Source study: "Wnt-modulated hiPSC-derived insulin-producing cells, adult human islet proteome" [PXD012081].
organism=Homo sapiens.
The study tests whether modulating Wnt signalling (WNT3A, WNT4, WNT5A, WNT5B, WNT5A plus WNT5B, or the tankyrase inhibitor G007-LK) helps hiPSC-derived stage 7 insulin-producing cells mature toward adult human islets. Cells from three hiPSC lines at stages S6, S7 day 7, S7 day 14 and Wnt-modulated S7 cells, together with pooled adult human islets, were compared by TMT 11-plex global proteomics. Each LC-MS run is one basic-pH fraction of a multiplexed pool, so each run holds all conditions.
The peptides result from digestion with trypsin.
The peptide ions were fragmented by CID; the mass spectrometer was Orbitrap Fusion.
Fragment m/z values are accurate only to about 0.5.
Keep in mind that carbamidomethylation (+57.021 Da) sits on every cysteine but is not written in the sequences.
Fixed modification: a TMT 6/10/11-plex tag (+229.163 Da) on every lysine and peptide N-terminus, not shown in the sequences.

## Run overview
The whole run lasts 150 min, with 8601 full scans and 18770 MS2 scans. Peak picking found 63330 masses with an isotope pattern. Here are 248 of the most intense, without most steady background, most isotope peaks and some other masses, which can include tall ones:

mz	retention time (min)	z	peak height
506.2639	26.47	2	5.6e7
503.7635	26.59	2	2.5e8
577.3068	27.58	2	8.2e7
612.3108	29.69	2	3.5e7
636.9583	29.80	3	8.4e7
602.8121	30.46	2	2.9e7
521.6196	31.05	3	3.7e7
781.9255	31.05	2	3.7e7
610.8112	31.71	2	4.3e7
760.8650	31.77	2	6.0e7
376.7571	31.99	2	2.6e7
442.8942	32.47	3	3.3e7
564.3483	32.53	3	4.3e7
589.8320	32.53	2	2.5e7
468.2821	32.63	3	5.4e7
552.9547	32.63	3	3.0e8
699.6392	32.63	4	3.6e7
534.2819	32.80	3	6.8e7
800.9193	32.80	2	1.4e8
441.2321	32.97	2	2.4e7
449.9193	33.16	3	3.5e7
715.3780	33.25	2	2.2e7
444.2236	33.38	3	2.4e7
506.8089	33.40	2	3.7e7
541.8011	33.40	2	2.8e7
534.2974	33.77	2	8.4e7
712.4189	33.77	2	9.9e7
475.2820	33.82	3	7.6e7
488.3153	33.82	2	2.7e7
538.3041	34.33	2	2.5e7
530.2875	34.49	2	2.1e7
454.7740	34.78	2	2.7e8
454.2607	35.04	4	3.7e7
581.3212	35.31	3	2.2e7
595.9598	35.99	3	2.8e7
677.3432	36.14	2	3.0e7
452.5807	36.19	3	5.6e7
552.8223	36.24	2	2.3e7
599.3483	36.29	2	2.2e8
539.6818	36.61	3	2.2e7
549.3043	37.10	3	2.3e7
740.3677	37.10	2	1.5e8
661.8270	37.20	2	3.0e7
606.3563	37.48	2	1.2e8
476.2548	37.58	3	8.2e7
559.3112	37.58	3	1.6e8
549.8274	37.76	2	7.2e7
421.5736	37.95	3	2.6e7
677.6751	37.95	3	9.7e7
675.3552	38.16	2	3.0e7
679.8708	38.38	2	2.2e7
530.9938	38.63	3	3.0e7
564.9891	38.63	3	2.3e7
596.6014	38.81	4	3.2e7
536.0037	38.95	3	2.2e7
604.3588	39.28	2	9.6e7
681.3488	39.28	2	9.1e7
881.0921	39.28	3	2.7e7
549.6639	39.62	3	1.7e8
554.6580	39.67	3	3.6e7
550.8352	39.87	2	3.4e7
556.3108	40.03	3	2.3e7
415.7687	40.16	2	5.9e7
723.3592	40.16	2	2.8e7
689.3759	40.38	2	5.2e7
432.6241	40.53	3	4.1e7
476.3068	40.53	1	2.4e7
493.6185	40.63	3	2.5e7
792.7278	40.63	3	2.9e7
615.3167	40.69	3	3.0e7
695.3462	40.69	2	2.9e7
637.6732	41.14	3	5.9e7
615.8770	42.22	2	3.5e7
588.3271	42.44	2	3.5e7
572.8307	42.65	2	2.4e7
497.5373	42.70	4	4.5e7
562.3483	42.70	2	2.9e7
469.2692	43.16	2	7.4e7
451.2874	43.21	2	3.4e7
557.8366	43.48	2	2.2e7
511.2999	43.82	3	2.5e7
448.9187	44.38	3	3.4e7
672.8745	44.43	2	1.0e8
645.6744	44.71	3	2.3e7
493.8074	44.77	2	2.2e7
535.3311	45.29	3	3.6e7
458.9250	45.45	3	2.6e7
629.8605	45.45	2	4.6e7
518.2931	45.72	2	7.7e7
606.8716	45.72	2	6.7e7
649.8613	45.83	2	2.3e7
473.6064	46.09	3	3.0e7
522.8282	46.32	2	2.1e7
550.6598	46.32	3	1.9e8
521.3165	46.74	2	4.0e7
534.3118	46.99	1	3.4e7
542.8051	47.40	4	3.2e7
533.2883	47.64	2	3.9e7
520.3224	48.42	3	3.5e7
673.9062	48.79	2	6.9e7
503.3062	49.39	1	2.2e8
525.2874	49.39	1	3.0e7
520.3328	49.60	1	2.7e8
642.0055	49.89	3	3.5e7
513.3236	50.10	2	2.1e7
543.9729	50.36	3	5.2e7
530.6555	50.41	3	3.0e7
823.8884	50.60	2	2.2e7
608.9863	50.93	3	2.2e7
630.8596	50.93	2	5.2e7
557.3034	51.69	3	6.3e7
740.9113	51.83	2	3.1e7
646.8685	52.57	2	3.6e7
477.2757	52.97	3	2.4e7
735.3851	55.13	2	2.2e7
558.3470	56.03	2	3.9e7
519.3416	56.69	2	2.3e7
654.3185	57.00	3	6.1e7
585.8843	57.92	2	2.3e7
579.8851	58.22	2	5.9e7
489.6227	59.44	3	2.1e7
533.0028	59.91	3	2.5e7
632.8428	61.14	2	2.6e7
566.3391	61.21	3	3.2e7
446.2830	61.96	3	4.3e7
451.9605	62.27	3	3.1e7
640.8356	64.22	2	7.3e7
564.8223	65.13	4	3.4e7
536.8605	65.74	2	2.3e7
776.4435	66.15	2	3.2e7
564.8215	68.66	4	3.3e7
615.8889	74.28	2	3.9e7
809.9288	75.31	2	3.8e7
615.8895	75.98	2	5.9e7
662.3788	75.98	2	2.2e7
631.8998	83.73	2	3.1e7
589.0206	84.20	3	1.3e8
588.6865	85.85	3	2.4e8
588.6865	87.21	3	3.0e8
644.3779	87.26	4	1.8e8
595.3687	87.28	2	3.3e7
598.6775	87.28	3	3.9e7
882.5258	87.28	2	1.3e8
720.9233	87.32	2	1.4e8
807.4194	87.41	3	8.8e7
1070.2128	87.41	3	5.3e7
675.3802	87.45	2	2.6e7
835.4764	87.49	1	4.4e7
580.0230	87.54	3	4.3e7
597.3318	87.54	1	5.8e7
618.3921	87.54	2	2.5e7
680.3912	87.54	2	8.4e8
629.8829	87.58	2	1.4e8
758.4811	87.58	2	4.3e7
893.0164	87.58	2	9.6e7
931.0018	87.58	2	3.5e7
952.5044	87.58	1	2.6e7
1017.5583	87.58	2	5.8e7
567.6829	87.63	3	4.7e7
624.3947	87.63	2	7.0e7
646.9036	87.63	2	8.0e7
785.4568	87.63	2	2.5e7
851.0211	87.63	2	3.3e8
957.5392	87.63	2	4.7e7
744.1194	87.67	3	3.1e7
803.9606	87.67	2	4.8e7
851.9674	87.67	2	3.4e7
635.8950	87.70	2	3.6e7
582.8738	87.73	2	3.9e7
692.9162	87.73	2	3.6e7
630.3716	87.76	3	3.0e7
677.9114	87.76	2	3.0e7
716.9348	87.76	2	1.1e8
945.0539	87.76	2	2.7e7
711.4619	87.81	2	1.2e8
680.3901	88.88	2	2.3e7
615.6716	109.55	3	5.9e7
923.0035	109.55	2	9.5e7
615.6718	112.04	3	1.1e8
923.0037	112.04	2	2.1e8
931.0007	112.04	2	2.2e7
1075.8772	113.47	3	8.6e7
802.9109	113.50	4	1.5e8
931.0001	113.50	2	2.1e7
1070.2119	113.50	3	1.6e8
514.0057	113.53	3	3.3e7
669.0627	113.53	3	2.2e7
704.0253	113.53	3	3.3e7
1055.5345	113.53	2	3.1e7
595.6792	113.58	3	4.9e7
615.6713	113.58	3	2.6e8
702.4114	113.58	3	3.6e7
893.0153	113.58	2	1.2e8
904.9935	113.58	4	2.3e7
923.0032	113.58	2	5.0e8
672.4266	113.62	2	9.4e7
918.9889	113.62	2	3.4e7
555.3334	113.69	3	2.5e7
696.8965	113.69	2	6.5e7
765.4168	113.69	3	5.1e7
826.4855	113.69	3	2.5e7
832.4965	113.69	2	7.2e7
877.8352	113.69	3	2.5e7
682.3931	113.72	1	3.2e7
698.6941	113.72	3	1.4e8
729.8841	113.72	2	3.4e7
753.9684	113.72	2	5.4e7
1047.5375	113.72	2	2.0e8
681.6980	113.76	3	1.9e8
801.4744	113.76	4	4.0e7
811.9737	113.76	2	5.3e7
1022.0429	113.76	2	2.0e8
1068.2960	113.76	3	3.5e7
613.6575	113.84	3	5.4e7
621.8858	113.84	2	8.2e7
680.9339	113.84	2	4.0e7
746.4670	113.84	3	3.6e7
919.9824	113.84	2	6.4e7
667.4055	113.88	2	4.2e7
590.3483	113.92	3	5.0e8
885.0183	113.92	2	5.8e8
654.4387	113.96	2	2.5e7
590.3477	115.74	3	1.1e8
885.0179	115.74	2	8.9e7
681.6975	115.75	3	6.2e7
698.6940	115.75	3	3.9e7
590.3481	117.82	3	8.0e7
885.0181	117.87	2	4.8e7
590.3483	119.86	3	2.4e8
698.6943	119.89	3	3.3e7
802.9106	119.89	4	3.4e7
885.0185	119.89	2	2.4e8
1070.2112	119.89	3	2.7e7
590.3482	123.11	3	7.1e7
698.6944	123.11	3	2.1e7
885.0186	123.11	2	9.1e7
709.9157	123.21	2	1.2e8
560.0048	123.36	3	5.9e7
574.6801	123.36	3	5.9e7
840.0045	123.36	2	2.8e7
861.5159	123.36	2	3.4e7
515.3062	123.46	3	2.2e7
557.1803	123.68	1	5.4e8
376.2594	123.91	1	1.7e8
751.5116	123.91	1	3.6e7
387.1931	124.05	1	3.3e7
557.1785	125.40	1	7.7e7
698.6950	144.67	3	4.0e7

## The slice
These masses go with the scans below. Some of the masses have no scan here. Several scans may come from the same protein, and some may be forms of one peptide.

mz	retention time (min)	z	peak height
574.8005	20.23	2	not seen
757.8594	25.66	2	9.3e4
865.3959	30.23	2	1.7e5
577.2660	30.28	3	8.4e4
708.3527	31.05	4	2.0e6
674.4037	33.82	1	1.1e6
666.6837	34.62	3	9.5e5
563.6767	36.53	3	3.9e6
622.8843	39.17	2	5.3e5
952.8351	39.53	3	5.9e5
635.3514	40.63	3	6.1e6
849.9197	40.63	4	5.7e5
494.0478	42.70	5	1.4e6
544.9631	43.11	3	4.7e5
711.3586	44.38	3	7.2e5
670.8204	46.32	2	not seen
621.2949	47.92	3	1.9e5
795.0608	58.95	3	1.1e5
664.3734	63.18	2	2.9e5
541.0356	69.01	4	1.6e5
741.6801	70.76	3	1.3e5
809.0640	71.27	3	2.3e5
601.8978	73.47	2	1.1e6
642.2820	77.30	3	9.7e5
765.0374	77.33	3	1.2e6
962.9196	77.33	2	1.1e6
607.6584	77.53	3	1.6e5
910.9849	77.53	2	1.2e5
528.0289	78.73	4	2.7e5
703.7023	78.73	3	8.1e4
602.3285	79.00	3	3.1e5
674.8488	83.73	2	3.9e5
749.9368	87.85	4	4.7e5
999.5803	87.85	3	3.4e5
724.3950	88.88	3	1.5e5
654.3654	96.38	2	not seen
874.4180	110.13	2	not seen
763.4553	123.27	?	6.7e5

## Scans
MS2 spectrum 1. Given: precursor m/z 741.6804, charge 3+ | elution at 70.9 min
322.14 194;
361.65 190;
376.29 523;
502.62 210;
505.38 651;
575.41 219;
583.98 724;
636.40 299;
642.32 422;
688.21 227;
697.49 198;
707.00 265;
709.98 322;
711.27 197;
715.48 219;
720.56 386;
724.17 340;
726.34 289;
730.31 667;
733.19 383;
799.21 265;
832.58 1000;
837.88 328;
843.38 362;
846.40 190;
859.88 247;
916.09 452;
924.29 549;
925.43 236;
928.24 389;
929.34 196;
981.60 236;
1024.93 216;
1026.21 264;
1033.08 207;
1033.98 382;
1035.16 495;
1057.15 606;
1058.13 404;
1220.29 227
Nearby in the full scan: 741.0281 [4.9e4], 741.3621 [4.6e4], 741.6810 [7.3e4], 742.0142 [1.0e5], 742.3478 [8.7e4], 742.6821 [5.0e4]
Putative peptide: FCVYEEYCSNHEK 0.99
Protein: Phosphatidylinositol 3,4,5-trisphosphate-dependent Rac exchanger 1 protein (PREX1, Q8TCU6)
Fragment assignments: 376.29 [y_1]; 502.62 [y_6++]; 505.38 [y_2]; 583.98 [y_7++]; 636.40 [b_3]; 642.32 [y_3]; 799.21 [b_4]; 843.38 [y_5]; 859.88 [b_11++]; 924.29 [b_12++ or y_12++]; 928.24 [b_5]; 929.34 [b_5 13C]; 1220.29 [b_7]

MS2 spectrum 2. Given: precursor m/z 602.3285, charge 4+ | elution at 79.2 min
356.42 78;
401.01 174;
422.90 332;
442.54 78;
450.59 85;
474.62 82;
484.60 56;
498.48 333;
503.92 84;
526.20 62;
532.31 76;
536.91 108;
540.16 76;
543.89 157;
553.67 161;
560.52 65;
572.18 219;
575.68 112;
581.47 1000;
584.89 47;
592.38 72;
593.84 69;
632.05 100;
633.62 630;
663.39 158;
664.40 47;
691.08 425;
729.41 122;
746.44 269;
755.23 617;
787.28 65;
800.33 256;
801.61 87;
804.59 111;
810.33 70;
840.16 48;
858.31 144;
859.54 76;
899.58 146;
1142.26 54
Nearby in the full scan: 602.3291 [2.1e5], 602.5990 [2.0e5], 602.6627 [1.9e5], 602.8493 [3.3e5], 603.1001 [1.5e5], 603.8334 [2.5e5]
Putative peptide: no peptide assigned

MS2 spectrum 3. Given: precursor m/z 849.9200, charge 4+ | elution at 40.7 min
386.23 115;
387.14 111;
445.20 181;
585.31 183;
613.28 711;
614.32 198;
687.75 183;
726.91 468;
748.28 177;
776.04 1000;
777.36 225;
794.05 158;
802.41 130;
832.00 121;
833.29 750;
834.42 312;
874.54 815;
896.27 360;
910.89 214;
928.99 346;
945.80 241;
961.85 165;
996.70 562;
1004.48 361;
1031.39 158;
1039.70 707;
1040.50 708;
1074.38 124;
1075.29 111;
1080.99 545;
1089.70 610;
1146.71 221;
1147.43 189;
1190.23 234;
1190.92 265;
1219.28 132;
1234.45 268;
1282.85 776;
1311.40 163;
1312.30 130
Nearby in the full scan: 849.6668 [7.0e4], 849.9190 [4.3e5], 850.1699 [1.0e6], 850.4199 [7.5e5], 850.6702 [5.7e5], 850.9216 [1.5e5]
Putative peptide: TGGPAYGPSSDVSTASETESEKREEPNR 0.99
Protein: RNA-binding protein FXR2 (FXR2, P51116)
Fragment assignments: 386.23 [y_3]; 445.20 [b_3]; 585.31 [a_5]; 613.28 [b_5]; 614.32 [b_5 13C]; 687.75 [y_9++ or y_16-H2O+++]; 726.91 [y_17+++]; 748.28 [a_6]; 794.05 [y_19+++]; 802.41 [y_11++]; 833.29 [b_7]; 834.42 [b_7 13C]; 874.54 [y_22+++]; 928.99 [y_23+++]; 945.80 [y_14++]; 996.70 [y_15++]; 1004.48 [b_25+++]; 1040.50 [y_16++]; 1089.70 [y_17++]; 1147.43 [y_18++]; 1190.92 [y_19++]; 1219.28 [b_11]; 1234.45 [y_20++]; 1282.85 [y_21++]; 1311.40 [y_22++]

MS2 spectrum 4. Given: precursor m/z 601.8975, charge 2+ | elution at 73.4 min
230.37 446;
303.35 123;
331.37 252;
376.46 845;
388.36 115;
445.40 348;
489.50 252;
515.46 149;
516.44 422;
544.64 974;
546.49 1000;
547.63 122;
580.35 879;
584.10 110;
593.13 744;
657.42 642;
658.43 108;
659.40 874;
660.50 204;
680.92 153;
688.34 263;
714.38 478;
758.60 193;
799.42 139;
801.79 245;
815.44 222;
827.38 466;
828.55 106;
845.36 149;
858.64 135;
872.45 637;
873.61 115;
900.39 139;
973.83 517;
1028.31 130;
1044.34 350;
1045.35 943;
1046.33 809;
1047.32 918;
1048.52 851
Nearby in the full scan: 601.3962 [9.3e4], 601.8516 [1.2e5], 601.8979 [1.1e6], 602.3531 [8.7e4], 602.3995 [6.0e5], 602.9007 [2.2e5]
Putative peptide: TGGVLGIK 0.99
Protein: P2X purinoceptor 3 (P2RX3, P56373)
Fragment assignments: 303.35 [a_1]; 331.37 [b_1]; 376.46 [y_1]; 388.36 [b_2]; 445.40 [b_3]; 489.50 [y_2]; 544.64 [b_4]; 546.49 [y_3]; 547.63 [y_3 13C]; 593.13 [prec-H2O++]; 657.42 [b_5]; 658.43 [b_5 13C]; 659.40 [y_4]; 660.50 [y_4 13C]; 714.38 [b_6]; 758.60 [y_5]; 815.44 [y_6]; 827.38 [b_7]; 828.55 [b_7 13C]; 872.45 [y_7]; 873.61 [y_7 13C]

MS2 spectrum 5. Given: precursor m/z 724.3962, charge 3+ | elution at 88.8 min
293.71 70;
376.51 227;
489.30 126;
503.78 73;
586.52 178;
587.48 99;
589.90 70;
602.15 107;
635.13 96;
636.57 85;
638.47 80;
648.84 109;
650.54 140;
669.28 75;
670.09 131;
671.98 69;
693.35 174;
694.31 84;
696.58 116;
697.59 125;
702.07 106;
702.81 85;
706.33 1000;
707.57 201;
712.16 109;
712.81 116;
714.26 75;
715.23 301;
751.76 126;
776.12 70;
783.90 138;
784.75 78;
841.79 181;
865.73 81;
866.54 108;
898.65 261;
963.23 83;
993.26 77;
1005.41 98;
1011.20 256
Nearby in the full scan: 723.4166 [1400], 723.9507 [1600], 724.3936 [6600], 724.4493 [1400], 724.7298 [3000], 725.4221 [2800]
Putative peptide: ASPTSDFASPTYDLIK 0.75; or MVCSIQDDLPFFLK 0.05
Protein: CUB and zona pellucida-like domain-containing protein 1 (CUZD1, Q86UP6), if the peptide is right
Fragment assignments, assuming the first: 293.71 [b_4++]; 376.51 [y_1]; 489.30 [y_2]; 503.78 [b_8++]; 586.52 [b_4]; 898.65 [b_15++]

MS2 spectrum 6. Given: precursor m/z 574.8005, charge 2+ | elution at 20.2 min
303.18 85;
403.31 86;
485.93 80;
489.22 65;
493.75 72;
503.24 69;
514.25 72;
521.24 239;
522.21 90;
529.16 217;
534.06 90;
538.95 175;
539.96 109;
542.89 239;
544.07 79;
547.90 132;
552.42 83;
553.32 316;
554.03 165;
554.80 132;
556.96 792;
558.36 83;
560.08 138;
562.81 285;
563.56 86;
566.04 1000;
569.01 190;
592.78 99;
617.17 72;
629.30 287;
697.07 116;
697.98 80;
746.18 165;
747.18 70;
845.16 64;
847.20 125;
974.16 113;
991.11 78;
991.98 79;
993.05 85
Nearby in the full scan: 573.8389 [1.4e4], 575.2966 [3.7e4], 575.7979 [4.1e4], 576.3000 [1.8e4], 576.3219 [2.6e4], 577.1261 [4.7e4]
Putative peptide: CVQEVER 0.90
Protein: Lysine-specific histone demethylase 2 (KDM1B, Q8NB78)
Fragment assignments: 403.31 [y_3]; 489.22 [b_2]; 514.25 [y_4-H2O]; 566.04 [prec-H2O++]; 617.17 [b_3]; 746.18 [b_4]; 747.18 [b_4 13C]; 845.16 [b_5]; 974.16 [b_6]

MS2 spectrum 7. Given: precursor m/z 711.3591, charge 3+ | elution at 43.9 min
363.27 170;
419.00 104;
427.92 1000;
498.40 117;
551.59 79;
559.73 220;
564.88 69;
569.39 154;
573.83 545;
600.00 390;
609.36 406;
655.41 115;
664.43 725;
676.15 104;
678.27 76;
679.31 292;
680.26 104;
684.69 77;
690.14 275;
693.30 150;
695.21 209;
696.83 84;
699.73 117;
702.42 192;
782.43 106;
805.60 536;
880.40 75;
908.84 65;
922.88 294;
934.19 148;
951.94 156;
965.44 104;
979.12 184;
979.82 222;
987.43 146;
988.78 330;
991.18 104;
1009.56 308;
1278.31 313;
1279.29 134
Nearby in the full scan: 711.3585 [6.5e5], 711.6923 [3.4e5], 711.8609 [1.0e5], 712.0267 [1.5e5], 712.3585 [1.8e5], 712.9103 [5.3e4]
Putative peptide: GQGSMDEGTADERAPLIR 0.99
Protein: Lysosome membrane protein 2 (SCARB2, Q14108)
Fragment assignments: 363.27 [y_6++]; 427.92 [y_7++]; 498.40 [y_4]; 569.39 [y_5]; 600.00 [y_11++]; 655.41 [y_12-H2O++]; 664.43 [y_12++]; 690.14 [b_5]; 695.21 [b_12-H2O++]; 782.43 [b_13++]; 922.88 [b_16++]; 934.19 [b_7]; 979.82 [b_17++]; 991.18 [b_8]; 1278.31 [b_11]; 1279.29 [b_11 13C]

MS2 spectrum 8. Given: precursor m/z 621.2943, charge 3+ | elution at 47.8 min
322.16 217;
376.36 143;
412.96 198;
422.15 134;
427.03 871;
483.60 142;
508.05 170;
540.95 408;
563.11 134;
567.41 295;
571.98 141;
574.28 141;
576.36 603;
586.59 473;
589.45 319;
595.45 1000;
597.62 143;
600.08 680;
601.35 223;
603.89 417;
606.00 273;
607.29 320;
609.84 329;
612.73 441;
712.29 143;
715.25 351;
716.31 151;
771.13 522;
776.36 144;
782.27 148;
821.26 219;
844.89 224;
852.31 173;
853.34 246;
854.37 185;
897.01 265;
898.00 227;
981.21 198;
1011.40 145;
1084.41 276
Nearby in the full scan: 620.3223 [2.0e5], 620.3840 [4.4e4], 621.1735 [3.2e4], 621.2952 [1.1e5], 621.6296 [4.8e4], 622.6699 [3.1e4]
Putative peptide: LENEHLN[Deamidated]NCGEFR 0.95
Protein: Solute carrier family 53 member 1 (XPR1, Q9UBH6)
Fragment assignments: 322.16 [y_2]; 427.03 [b_5++]; 483.60 [b_6++]; 508.05 [y_4]; 540.95 [b_7++]; 574.28 [y_9++]; 597.62 [b_8++]; 715.25 [b_4]; 716.31 [b_4 13C]; 771.13 [b_11++]; 782.27 [y_6]; 852.31 [b_5]

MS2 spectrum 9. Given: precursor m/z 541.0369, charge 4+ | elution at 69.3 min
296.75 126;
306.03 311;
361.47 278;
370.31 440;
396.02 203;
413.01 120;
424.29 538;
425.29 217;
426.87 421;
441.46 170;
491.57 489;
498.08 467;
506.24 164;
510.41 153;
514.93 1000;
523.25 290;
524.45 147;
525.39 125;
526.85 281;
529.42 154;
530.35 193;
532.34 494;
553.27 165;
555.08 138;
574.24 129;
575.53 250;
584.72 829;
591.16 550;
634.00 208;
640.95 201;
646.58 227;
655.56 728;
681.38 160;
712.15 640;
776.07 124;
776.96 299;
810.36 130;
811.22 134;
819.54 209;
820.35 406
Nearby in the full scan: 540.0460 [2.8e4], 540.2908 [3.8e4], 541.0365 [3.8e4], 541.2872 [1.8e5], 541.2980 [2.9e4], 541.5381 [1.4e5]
Putative peptide: GHVSELEADLAEQQHLR 0.99
Protein: Huntingtin-interacting protein 1 (HIP1, O00291)
Fragment assignments: 306.03 [b_4++]; 370.31 [b_5++]; 424.29 [b_2]; 426.87 [b_6++]; 441.46 [y_7++]; 491.57 [b_7++]; 498.08 [y_8++]; 523.25 [b_3]; 526.85 [b_8++]; 553.27 [y_4]; 575.53 [b_9-H2O++]; 584.72 [b_9++]; 591.16 [y_10++]; 640.95 [b_10++]; 655.56 [y_11++]; 681.38 [y_5]; 712.15 [y_12++]; 810.36 [y_6]; 820.35 [y_14++]

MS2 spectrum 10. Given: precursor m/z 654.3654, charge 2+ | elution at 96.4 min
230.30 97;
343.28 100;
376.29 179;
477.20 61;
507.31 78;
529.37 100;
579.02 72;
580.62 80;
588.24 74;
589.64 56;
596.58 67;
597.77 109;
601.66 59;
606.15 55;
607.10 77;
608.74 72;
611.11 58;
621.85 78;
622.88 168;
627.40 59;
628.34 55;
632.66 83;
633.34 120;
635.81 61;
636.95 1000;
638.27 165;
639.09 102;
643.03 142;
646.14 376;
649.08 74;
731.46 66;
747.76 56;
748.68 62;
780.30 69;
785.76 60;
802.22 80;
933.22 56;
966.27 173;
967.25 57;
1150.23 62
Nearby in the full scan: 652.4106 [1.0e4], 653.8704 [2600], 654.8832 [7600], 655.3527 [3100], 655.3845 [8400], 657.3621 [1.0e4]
Putative peptide: no confident match

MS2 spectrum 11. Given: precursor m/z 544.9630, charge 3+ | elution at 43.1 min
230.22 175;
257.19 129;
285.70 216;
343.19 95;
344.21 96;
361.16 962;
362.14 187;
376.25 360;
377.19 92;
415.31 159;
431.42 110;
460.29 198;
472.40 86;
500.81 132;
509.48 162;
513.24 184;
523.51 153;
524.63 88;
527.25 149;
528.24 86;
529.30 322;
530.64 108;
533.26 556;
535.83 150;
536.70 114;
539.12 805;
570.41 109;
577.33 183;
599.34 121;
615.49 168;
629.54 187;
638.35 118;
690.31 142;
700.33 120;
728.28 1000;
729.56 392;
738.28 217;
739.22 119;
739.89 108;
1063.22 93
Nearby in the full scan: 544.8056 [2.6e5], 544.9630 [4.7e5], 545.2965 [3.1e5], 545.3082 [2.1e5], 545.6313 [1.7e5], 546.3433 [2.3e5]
Putative peptide: EAFLNGSDGHK 0.99
Protein: Cell adhesion molecule 4 (CADM4, Q8NFZ8)
Fragment assignments: 257.19 [y_2++]; 285.70 [y_3++]; 343.19 [y_4++]; 376.25 [y_1]; 377.19 [y_1 13C]; 415.31 [y_6++]; 431.42 [b_6++]; 472.40 [y_7++]; 513.24 [y_2]; 523.51 [b_8-H2O++]; 539.12 [prec-H2O+++]; 570.41 [y_3]; 577.33 [b_3]; 690.31 [b_4]

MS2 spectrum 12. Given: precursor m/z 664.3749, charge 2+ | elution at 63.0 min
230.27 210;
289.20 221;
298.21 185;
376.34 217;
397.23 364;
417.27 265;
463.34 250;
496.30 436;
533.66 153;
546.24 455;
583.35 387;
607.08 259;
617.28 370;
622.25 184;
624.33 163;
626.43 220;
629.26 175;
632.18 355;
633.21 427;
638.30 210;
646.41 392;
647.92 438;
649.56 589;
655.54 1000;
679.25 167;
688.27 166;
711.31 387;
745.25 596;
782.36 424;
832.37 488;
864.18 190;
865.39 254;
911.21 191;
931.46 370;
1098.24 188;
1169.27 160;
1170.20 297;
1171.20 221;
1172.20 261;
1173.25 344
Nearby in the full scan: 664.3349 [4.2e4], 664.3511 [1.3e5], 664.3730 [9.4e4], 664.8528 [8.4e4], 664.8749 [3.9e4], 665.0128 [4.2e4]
Putative peptide: SFSQWSK 0.95
Protein: Zinc finger protein 629 (ZNF629, Q9UEG4)
Fragment assignments: 289.20 [a_1]; 376.34 [y_1]; 463.34 [y_2]; 649.56 [y_3]; 655.54 [prec-H2O++]; 679.25 [b_4]; 865.39 [b_5]

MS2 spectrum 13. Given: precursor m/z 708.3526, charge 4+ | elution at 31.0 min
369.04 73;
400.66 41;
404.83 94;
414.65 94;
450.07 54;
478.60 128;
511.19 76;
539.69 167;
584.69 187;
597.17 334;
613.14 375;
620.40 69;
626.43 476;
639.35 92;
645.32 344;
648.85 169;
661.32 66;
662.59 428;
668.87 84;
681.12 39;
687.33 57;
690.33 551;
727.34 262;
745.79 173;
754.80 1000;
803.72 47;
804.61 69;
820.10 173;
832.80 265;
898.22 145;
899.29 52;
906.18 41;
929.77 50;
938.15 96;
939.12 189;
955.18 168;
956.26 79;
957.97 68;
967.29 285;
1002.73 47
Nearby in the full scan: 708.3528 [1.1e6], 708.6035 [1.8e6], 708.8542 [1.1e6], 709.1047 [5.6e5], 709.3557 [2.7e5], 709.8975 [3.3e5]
Putative peptide: HADN[Deamidated]CAGPDGVEGENGGETKK 0.60; or HADNCAGPDGVEGEN[Deamidated]GGETKK 0.10
Protein: Transcriptional repressor CTCF (CTCF, P49711), if the peptide is right
Fragment assignments, assuming the first: 414.65 [b_5++]; 478.60 [b_7++]; 584.69 [b_9++]; 613.14 [b_10++]; 662.59 [b_11++ or y_16-H2O+++]; 727.34 [b_12++]; 803.72 [y_11++]; 906.18 [b_16++]; 938.15 [y_14++]

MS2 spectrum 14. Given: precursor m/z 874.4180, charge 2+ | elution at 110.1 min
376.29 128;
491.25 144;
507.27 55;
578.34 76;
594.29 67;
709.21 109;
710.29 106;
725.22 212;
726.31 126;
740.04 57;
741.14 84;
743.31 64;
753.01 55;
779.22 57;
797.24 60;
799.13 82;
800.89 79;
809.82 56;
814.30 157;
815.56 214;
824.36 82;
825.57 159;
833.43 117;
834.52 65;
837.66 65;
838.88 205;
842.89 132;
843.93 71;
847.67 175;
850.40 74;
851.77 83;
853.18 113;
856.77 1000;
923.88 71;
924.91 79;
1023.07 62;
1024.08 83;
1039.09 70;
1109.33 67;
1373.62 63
Putative peptide: unknown

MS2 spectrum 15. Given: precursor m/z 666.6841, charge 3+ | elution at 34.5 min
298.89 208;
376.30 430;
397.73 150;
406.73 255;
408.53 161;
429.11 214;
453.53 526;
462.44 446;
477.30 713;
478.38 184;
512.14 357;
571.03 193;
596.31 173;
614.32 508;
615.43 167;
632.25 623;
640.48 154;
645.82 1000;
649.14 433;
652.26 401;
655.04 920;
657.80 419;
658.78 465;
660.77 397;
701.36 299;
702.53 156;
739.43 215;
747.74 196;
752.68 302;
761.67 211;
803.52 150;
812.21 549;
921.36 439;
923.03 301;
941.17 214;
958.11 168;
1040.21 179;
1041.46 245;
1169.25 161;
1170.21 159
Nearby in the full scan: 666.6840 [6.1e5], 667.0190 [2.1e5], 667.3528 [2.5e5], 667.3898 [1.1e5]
Putative peptide: YMQSTTVEQSHTK 0.99
Protein: Semaphorin-4D (SEMA4D, Q92854)
Fragment assignments: 376.30 [y_1]; 477.30 [y_2]; 478.38 [y_2 13C]; 596.31 [y_3-H2O]; 614.32 [y_3]; 615.43 [y_3 13C]; 640.48 [b_9-H2O++]; 649.14 [b_9++]; 652.26 [b_3]; 660.77 [prec-H2O+++]; 701.36 [y_4]; 702.53 [y_4 13C]; 739.43 [b_4]; 761.67 [b_11++]; 803.52 [y_12++]; 812.21 [b_12++]

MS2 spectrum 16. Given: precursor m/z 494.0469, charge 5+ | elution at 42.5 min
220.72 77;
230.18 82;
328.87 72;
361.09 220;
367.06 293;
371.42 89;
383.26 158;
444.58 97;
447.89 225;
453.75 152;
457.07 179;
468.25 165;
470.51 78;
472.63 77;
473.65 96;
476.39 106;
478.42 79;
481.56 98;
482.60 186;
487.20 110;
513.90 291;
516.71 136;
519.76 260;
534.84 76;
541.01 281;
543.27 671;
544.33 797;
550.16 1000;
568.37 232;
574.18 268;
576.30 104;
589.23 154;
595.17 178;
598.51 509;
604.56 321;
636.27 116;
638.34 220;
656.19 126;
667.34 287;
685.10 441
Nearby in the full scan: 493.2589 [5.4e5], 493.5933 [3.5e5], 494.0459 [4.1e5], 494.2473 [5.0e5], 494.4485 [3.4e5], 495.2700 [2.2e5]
Putative peptide: THSGEKPYECYICHAR 0.99
Protein: Transcriptional repressor CTCF (CTCF, P49711)
Fragment assignments: 328.87 [y_5++]; 371.42 [b_5++]; 383.26 [y_3]; 457.07 [y_10+++]; 468.25 [b_2]; 543.27 [y_4]; 550.16 [b_10+++ or b_6++]; 598.51 [b_7++]; 604.56 [b_11+++]; 636.27 [y_9++]; 638.34 [y_5-H2O or y_13+++]; 656.19 [y_5]; 685.10 [y_10++]

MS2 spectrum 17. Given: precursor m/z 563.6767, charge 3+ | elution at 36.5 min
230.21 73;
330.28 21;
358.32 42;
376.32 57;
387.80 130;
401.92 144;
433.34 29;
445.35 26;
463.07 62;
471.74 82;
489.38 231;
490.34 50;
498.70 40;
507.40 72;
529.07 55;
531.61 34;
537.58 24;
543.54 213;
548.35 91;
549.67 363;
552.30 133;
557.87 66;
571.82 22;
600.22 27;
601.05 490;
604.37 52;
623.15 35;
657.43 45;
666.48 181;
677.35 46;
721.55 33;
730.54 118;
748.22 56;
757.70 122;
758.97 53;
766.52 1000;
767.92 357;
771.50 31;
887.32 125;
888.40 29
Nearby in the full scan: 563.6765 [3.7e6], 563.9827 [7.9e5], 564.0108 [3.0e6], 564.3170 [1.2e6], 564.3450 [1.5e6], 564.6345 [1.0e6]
Putative peptide: QSKPGEDLK 0.99
Protein: Microtubule-associated protein 2 (MAP2, P11137)
Fragment assignments: 330.28 [a_1]; 376.32 [y_1]; 401.92 [b_3++]; 445.35 [b_2]; 489.38 [y_2]; 490.34 [y_2 13C]; 543.54 [b_6++]; 557.87 [prec-H2O+++]; 601.05 [b_7++]; 604.37 [y_3]; 623.15 [y_7++]; 666.48 [y_8++]; 887.32 [y_6]; 888.40 [y_6 13C]

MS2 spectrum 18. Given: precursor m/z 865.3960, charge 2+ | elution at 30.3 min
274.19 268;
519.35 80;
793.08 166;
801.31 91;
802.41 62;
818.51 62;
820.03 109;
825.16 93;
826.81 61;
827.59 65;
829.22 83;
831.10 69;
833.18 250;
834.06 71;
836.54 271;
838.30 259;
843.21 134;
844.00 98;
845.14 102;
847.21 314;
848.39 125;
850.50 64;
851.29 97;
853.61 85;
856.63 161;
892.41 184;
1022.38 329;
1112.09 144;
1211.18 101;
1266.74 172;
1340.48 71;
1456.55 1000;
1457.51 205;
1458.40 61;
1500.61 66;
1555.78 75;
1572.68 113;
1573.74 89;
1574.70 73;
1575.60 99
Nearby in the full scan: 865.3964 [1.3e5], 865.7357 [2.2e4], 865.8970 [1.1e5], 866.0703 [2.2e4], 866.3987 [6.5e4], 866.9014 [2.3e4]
Putative peptide: CECNVGYTQDVR 0.99
Protein: Fibrillin-3 (FBN3, Q75N90)
Fragment assignments: 274.19 [y_2]; 519.35 [b_2]; 793.08 [b_4]; 838.30 [y_7]; 856.63 [prec-H2O++]; 892.41 [b_5]; 1211.18 [y_10]; 1340.48 [y_11]; 1456.55 [b_10]; 1457.51 [b_10 13C]; 1555.78 [b_11]

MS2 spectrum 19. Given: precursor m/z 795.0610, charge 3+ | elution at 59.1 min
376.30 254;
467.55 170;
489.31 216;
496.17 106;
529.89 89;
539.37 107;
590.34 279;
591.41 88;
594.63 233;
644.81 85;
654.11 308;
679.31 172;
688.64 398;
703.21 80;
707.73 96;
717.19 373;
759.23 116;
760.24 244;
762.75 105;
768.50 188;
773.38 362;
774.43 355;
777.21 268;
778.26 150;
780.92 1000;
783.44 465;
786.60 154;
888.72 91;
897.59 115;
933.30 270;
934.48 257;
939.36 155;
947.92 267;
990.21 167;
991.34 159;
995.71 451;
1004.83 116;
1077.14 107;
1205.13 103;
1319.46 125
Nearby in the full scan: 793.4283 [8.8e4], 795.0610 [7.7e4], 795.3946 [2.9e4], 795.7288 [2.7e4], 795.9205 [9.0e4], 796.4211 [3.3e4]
Putative peptide: EGESASNATETSGPDMTIK 0.99
Protein: PALM2-AKAP2 fusion protein (PALM2AKAP2, Q9Y2D5)
Fragment assignments: 376.30 [y_1]; 467.55 [y_6++]; 489.31 [y_2]; 529.89 [b_9-H2O++]; 590.34 [y_3]; 591.41 [y_3 13C]; 644.81 [b_11-H2O++]; 654.11 [b_11++ or y_10++]; 688.64 [b_12-H2O++]; 703.21 [b_5]; 897.59 [b_16++]; 933.30 [y_6]; 947.92 [b_17++]; 995.71 [b_18-H2O++]

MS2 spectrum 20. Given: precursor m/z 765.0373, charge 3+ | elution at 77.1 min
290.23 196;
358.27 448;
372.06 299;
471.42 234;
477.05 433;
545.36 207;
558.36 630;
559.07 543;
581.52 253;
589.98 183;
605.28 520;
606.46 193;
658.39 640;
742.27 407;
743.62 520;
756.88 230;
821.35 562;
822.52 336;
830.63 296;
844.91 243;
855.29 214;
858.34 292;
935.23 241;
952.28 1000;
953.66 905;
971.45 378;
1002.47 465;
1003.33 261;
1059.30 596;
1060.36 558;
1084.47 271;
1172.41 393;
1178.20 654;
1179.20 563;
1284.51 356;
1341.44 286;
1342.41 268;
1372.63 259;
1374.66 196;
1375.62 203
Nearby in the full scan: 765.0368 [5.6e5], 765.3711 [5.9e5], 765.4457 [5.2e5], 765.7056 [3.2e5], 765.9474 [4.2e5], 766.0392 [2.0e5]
Putative peptide: ADELYNQDYPIHSVEDR 0.99
Protein: Glycine amidinotransferase, mitochondrial (GATM, P50440)
Fragment assignments: 290.23 [y_2]; 477.05 [y_8++]; 545.36 [b_3]; 558.36 [y_9++]; 589.98 [b_8++]; 605.28 [y_5]; 606.46 [y_5 13C]; 658.39 [b_4]; 742.27 [y_6]; 821.35 [b_5]; 822.52 [b_5 13C]; 844.91 [b_12++]; 855.29 [y_7]; 935.23 [b_6]; 952.28 [y_8]; 1002.47 [b_15++]; 1341.44 [b_9]; 1342.41 [b_9 13C]

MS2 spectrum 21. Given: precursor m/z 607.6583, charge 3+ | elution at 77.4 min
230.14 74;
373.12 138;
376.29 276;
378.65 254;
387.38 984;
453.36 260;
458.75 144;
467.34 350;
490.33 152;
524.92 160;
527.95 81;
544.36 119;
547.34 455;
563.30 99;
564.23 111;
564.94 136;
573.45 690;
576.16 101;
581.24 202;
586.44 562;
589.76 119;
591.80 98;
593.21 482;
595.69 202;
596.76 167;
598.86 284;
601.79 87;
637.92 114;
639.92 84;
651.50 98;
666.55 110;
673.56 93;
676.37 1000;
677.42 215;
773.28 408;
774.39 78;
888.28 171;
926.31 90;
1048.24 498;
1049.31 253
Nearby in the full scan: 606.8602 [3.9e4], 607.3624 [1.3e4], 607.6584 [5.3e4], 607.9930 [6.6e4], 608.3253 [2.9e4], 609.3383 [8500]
Putative peptide: VAYLPDCPEGNK 0.99
Protein: Probable E3 ubiquitin-protein ligase DTX3 (DTX3, Q8N9I9)
Fragment assignments: 376.29 [y_1]; 387.38 [y_5++ or b_5++]; 467.34 [y_6++]; 490.33 [y_2]; 524.92 [b_7++ or y_7++]; 547.34 [y_3]; 563.30 [b_3]; 564.23 [b_8-H2O++ or y_8-H2O++]; 573.45 [b_8++ or y_8++]; 601.79 [prec-H2O+++]; 637.92 [b_9++]; 666.55 [b_10++]; 676.37 [y_4 or b_4]; 773.28 [y_5 or b_5]; 888.28 [b_6]; 1048.24 [y_7 or b_7]

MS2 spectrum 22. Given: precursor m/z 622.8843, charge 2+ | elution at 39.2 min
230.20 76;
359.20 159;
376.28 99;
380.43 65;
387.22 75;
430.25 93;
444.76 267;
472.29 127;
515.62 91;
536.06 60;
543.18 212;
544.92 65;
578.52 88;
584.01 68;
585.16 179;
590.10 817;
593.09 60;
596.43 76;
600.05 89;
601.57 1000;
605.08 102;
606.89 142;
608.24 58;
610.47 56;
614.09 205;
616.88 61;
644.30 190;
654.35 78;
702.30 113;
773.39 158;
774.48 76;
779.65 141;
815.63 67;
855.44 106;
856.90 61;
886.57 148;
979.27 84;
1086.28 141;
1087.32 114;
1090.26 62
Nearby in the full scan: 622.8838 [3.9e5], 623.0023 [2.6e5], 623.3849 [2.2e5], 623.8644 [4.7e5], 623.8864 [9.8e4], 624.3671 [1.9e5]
Putative peptide: EALTPQK 0.99
Protein: Lysine-specific histone demethylase 2 (KDM1B, Q8NB78)
Fragment assignments: 359.20 [b_1]; 376.28 [y_1]; 430.25 [b_2]; 543.18 [b_3]; 601.57 [y_3]; 614.09 [prec-H2O++]; 644.30 [b_4]; 702.30 [y_4]; 815.63 [y_5]; 886.57 [y_6]

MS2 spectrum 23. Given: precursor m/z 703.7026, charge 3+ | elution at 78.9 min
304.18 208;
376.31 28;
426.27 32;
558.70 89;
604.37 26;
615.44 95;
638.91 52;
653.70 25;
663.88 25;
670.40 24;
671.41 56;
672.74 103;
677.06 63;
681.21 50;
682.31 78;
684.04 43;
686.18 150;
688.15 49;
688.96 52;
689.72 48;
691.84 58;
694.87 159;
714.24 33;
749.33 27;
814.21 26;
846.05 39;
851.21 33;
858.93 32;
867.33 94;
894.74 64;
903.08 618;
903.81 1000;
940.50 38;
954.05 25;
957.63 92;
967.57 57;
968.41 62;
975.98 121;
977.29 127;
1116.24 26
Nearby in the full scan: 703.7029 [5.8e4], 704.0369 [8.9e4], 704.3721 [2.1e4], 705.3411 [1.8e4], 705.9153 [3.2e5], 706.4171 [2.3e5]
Putative peptide: YGYTHLSAGELLRDER 0.99
Protein: UMP-CMP kinase (CMPK1, P30085)
Fragment assignments: 304.18 [y_2]; 426.27 [b_5++]; 670.40 [y_5-H2O]; 671.41 [y_5-NH3]; 714.24 [b_4]; 846.05 [b_13++]; 858.93 [y_15++]; 903.81 [b_14++]

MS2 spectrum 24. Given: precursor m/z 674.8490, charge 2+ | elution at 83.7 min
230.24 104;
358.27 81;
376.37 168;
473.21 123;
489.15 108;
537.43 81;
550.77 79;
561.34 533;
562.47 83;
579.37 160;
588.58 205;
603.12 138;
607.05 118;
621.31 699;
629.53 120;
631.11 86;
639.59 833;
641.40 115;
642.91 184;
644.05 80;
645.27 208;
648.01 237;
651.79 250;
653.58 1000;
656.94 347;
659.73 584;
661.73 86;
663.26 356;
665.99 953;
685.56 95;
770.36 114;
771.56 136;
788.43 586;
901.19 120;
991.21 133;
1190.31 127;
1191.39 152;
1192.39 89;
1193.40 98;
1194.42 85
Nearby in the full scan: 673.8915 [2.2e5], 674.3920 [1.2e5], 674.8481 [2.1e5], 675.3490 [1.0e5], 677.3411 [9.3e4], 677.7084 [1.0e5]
Putative peptide: QWEDLCLR 0.85
Protein: Nesprin-2 (SYNE2, Q8WXH0)
Fragment assignments: 358.27 [b_1]; 561.34 [y_4]; 562.47 [y_4 13C]; 645.27 [a_3]; 665.99 [prec-H2O++]; 770.36 [b_4-H2O]; 788.43 [b_4]; 901.19 [b_5]; 991.21 [y_7]

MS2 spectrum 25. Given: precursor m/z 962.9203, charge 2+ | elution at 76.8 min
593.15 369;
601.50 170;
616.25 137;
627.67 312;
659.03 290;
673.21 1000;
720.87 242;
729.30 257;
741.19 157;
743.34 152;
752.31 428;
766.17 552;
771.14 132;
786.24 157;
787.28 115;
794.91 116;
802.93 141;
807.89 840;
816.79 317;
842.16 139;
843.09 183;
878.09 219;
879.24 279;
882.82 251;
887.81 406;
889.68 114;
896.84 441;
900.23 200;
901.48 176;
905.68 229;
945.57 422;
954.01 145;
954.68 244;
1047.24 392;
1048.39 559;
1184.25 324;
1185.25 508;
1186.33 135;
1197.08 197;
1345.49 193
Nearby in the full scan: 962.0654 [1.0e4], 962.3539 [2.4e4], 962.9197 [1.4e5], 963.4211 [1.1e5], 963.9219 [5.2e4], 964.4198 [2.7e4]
Putative peptide: NANSLGGGFHCWTCD 0.99
Protein: Glycine amidinotransferase, mitochondrial (GATM, P50440)
Fragment assignments: 616.25 [b_4]; 729.30 [b_5]; 741.19 [y_5]; 786.24 [b_6]; 843.09 [b_7]; 878.09 [y_6]; 900.23 [b_8]; 954.01 [prec-H2O++]; 1047.24 [b_9]; 1184.25 [b_10]

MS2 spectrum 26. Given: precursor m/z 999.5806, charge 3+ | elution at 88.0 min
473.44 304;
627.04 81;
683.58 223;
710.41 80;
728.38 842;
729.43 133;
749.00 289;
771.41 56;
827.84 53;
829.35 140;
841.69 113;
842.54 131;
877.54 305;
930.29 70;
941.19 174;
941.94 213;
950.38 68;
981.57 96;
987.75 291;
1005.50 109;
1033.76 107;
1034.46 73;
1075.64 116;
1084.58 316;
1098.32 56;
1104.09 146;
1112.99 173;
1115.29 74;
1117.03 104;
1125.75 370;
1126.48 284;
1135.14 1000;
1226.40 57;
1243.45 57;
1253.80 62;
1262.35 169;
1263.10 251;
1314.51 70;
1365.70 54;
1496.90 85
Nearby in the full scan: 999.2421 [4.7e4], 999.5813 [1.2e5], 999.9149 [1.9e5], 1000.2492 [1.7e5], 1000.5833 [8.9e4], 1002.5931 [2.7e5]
Putative peptide: SPKPLLTGLMWAQQGTTPGTPK 0.99
Protein: Mannosyl-oligosaccharide glucosidase (MOGS, Q13724)
Fragment assignments: 473.44 [y_2]; 627.04 [b_8++]; 683.58 [b_9++]; 710.41 [y_5-H2O]; 728.38 [y_5]; 729.43 [y_5 13C]; 749.00 [b_10++]; 771.41 [b_3]; 829.35 [y_6]; 877.54 [b_12++]; 930.29 [y_7]; 941.94 [b_13++]; 981.57 [b_5]; 987.75 [y_8]; 1005.50 [b_14++]; 1034.46 [b_15++]; 1075.64 [b_16-H2O++]; 1084.58 [b_16++]; 1126.48 [b_17-H2O++ or b_17-NH3++]; 1135.14 [b_17++]; 1243.45 [y_10]; 1253.80 [b_20-H2O++]; 1263.10 [b_20++]; 1314.51 [y_11]; 1365.70 [b_9]; 1496.90 [b_10]

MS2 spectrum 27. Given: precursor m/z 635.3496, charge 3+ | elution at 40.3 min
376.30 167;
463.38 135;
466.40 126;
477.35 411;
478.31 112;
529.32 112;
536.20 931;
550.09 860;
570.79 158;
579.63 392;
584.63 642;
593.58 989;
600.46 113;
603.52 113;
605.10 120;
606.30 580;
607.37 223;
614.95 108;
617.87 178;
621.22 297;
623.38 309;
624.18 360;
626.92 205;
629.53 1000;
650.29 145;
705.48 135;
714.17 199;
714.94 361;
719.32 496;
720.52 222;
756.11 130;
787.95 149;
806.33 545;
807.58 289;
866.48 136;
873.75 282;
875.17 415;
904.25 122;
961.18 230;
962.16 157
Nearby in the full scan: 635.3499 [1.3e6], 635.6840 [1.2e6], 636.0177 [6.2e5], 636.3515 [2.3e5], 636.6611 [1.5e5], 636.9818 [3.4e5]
Putative peptide: TVVQSCGHSLETK 0.99
Protein: E3 ubiquitin-protein ligase UBR1 (UBR1, Q8IWV7)
Fragment assignments: 376.30 [y_1]; 477.35 [y_2]; 478.31 [y_2 13C]; 529.32 [b_3]; 550.09 [b_8++]; 593.58 [b_9++]; 606.30 [y_3]; 607.37 [y_3 13C]; 624.18 [y_9++]; 629.53 [prec-H2O+++]; 650.29 [b_10++]; 705.48 [b_11-H2O++]; 714.17 [b_11++]; 719.32 [y_4]; 720.52 [y_4 13C]; 806.33 [y_5]; 904.25 [b_6]

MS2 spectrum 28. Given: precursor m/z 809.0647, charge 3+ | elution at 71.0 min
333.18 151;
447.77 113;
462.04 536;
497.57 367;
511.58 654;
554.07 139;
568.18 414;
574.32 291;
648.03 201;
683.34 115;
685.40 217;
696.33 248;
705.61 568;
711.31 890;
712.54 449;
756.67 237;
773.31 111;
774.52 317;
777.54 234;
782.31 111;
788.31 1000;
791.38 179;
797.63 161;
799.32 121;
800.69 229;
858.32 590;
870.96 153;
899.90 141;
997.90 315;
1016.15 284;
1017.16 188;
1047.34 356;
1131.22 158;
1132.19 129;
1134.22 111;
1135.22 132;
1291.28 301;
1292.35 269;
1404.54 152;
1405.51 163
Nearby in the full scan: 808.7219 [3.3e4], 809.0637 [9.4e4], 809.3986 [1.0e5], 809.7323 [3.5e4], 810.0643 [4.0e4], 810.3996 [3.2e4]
Putative peptide: NMVHPNVICDGCNGPVVGTR 0.99
Protein: Sequestosome-1 (SQSTM1, Q13501)
Fragment assignments: 333.18 [y_3]; 462.04 [b_6++]; 511.58 [b_7++]; 568.18 [b_8++]; 574.32 [b_3]; 648.03 [b_9++]; 683.34 [a_4]; 685.40 [y_7]; 696.33 [b_10-H2O++]; 705.61 [b_10++]; 711.31 [b_4]; 782.31 [y_8-NH3]; 791.38 [b_5-NH3]; 799.32 [y_8]; 858.32 [y_16++]; 870.96 [b_13++]; 899.90 [b_14++]; 997.90 [b_16++]; 1047.34 [b_17++]; 1131.22 [y_11]; 1132.19 [y_11 13C]; 1291.28 [y_12]; 1292.35 [y_12 13C]; 1404.54 [y_13]; 1405.51 [y_13 13C]

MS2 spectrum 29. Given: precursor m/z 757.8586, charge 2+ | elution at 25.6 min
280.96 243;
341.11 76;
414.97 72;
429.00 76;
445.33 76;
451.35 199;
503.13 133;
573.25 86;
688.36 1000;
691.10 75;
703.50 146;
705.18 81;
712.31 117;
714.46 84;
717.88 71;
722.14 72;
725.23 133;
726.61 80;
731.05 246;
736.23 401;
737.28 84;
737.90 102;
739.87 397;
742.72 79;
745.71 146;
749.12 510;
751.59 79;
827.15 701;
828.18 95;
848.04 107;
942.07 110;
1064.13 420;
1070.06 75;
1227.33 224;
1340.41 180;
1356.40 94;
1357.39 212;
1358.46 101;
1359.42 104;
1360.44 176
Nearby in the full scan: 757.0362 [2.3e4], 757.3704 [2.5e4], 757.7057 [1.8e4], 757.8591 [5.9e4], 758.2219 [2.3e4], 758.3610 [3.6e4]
Putative peptide: SQQDCSEYLR 0.99
Protein: Ubiquitin carboxyl-terminal hydrolase 38 (USP38, Q8NB14)
Fragment assignments: 445.33 [b_2]; 451.35 [y_3]; 573.25 [b_3]; 688.36 [b_4]; 749.12 [prec-H2O++]; 827.15 [y_6]; 828.18 [y_6 13C]; 848.04 [b_5]; 942.07 [y_7]; 1064.13 [b_7]; 1070.06 [y_8]; 1227.33 [b_8]; 1340.41 [b_9]

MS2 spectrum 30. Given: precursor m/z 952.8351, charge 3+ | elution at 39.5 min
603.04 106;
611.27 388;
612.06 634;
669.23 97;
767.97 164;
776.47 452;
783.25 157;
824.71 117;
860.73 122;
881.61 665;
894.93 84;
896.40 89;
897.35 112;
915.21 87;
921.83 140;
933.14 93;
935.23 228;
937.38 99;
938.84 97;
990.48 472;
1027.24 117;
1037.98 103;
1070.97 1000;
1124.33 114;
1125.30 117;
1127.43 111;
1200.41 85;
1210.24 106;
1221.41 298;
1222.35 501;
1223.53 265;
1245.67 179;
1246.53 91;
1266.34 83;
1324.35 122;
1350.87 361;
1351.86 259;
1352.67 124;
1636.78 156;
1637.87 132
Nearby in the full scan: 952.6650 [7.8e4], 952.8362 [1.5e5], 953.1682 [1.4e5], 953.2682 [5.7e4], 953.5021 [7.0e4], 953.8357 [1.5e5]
Putative peptide: GGGGPGGGGPGGGSAGGPSQPPGGGGPGIRK 0.90
Protein: Far upstream element-binding protein 2 (KHSRP, Q92945)
Fragment assignments: 611.27 [y_11++]; 612.06 [b_6]; 669.23 [b_7]; 767.97 [y_26+++]; 783.25 [b_9]; 824.71 [y_16++]; 915.21 [b_22++]; 937.38 [b_11]; 1027.24 [y_9]; 1037.98 [y_22++]; 1124.33 [y_10]; 1200.41 [y_27++]; 1221.41 [y_11]; 1266.34 [b_16]

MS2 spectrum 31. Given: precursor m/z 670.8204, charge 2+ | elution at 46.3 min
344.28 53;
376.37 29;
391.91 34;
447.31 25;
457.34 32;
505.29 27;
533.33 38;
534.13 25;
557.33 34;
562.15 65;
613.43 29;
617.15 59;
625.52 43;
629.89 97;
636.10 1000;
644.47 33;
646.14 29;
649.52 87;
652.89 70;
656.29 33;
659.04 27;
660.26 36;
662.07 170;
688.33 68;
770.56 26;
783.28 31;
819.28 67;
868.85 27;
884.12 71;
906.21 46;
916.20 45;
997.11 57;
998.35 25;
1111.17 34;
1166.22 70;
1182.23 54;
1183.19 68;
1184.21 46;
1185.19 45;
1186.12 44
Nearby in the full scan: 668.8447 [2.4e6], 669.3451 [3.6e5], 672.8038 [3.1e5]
Putative peptide: NICAMSMER 0.99
Protein: Nesprin-2 (SYNE2, Q8WXH0) (or a close relative)
Fragment assignments: 617.15 [b_3]; 636.10 [y_5-NH3]; 688.33 [b_4]; 819.28 [b_5]; 884.12 [y_7]; 906.21 [b_6]; 997.11 [y_8]; 1166.22 [b_8]

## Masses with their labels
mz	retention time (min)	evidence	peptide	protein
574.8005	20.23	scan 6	CVQEVER	KDM1B
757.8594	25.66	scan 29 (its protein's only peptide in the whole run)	SQQDCSEYLR	USP38 (rests on one peptide)
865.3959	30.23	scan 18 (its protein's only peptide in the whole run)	CECNVGYTQDVR	FBN3 (rests on one peptide)
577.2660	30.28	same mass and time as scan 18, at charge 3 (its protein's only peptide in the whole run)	CECNVGYTQDVR	FBN3 (rests on one peptide)
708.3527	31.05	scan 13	HADN[Deamidated]CAGPDGVEGENGGETKK (uncertain)	CTCF, if the peptide is right
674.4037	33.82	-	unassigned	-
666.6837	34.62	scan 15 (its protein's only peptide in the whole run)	YMQSTTVEQSHTK	SEMA4D (rests on one peptide)
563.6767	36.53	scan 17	QSKPGEDLK	MAP2
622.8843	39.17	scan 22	EALTPQK	KDM1B
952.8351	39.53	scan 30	GGGGPGGGGPGGGSAGGPSQPPGGGGPGIRK	KHSRP
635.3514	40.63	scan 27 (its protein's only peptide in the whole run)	TVVQSCGHSLETK	UBR1 (rests on one peptide)
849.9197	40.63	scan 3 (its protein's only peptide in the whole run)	TGGPAYGPSSDVSTASETESEKREEPNR	FXR2 (rests on one peptide)
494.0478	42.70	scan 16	THSGEKPYECYICHAR	CTCF
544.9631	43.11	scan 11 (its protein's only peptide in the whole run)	EAFLNGSDGHK	CADM4 (rests on one peptide)
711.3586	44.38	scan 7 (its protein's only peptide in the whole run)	GQGSMDEGTADERAPLIR	SCARB2 (rests on one peptide)
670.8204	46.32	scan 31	NICAMSMER	SYNE2 (or a close relative)
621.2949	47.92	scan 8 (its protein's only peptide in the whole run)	LENEHLN[Deamidated]NCGEFR	XPR1 (rests on one peptide)
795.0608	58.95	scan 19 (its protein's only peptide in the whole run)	EGESASNATETSGPDMTIK	PALM2AKAP2 (rests on one peptide)
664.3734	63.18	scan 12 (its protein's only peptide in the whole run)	SFSQWSK	ZNF629 (rests on one peptide)
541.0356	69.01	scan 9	GHVSELEADLAEQQHLR	HIP1
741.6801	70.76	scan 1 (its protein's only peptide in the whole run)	FCVYEEYCSNHEK	PREX1 (rests on one peptide)
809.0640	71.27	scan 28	NMVHPNVICDGCNGPVVGTR	SQSTM1
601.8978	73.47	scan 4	TGGVLGIK	P2RX3
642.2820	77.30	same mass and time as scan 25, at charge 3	NANSLGGGFHCWTCD	GATM
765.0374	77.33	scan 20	ADELYNQDYPIHSVEDR	GATM
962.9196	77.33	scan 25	NANSLGGGFHCWTCD	GATM
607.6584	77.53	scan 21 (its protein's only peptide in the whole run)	VAYLPDCPEGNK	DTX3 (rests on one peptide)
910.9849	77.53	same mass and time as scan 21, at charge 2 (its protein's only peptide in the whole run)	VAYLPDCPEGNK	DTX3 (rests on one peptide)
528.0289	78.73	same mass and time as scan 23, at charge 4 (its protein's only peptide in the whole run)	YGYTHLSAGELLRDER	CMPK1 (rests on one peptide)
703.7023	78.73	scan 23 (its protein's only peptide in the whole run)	YGYTHLSAGELLRDER	CMPK1 (rests on one peptide)
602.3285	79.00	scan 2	unassigned	-
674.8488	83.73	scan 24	QWEDLCLR	SYNE2
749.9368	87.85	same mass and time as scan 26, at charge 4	SPKPLLTGLMWAQQGTTPGTPK	MOGS
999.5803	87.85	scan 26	SPKPLLTGLMWAQQGTTPGTPK	MOGS
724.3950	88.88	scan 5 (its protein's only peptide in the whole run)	ASPTSDFASPTYDLIK (uncertain)	CUZD1, if the peptide is right (rests on one peptide)
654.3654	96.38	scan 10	unassigned	-
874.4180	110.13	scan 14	unassigned	-
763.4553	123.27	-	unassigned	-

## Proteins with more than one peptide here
- Scans 6 and 22: 2 peptides of Lysine-specific histone demethylase 2 (KDM1B, Q8NB78). These scans cover residues 324-330 and 345-351 of its 822 residues.
- Scans 20 and 25: 2 peptides of Glycine amidinotransferase, mitochondrial (GATM, P50440). These scans cover residues 219-235 and 397-411 of its 423 residues.
- Scans 24 and 31: 2 peptides of Nesprin-2 (SYNE2, Q8WXH0). These scans cover residues 5897-5904 and 6119-6127 of its 6885 residues. 1 of the peptides could also come from a close relative.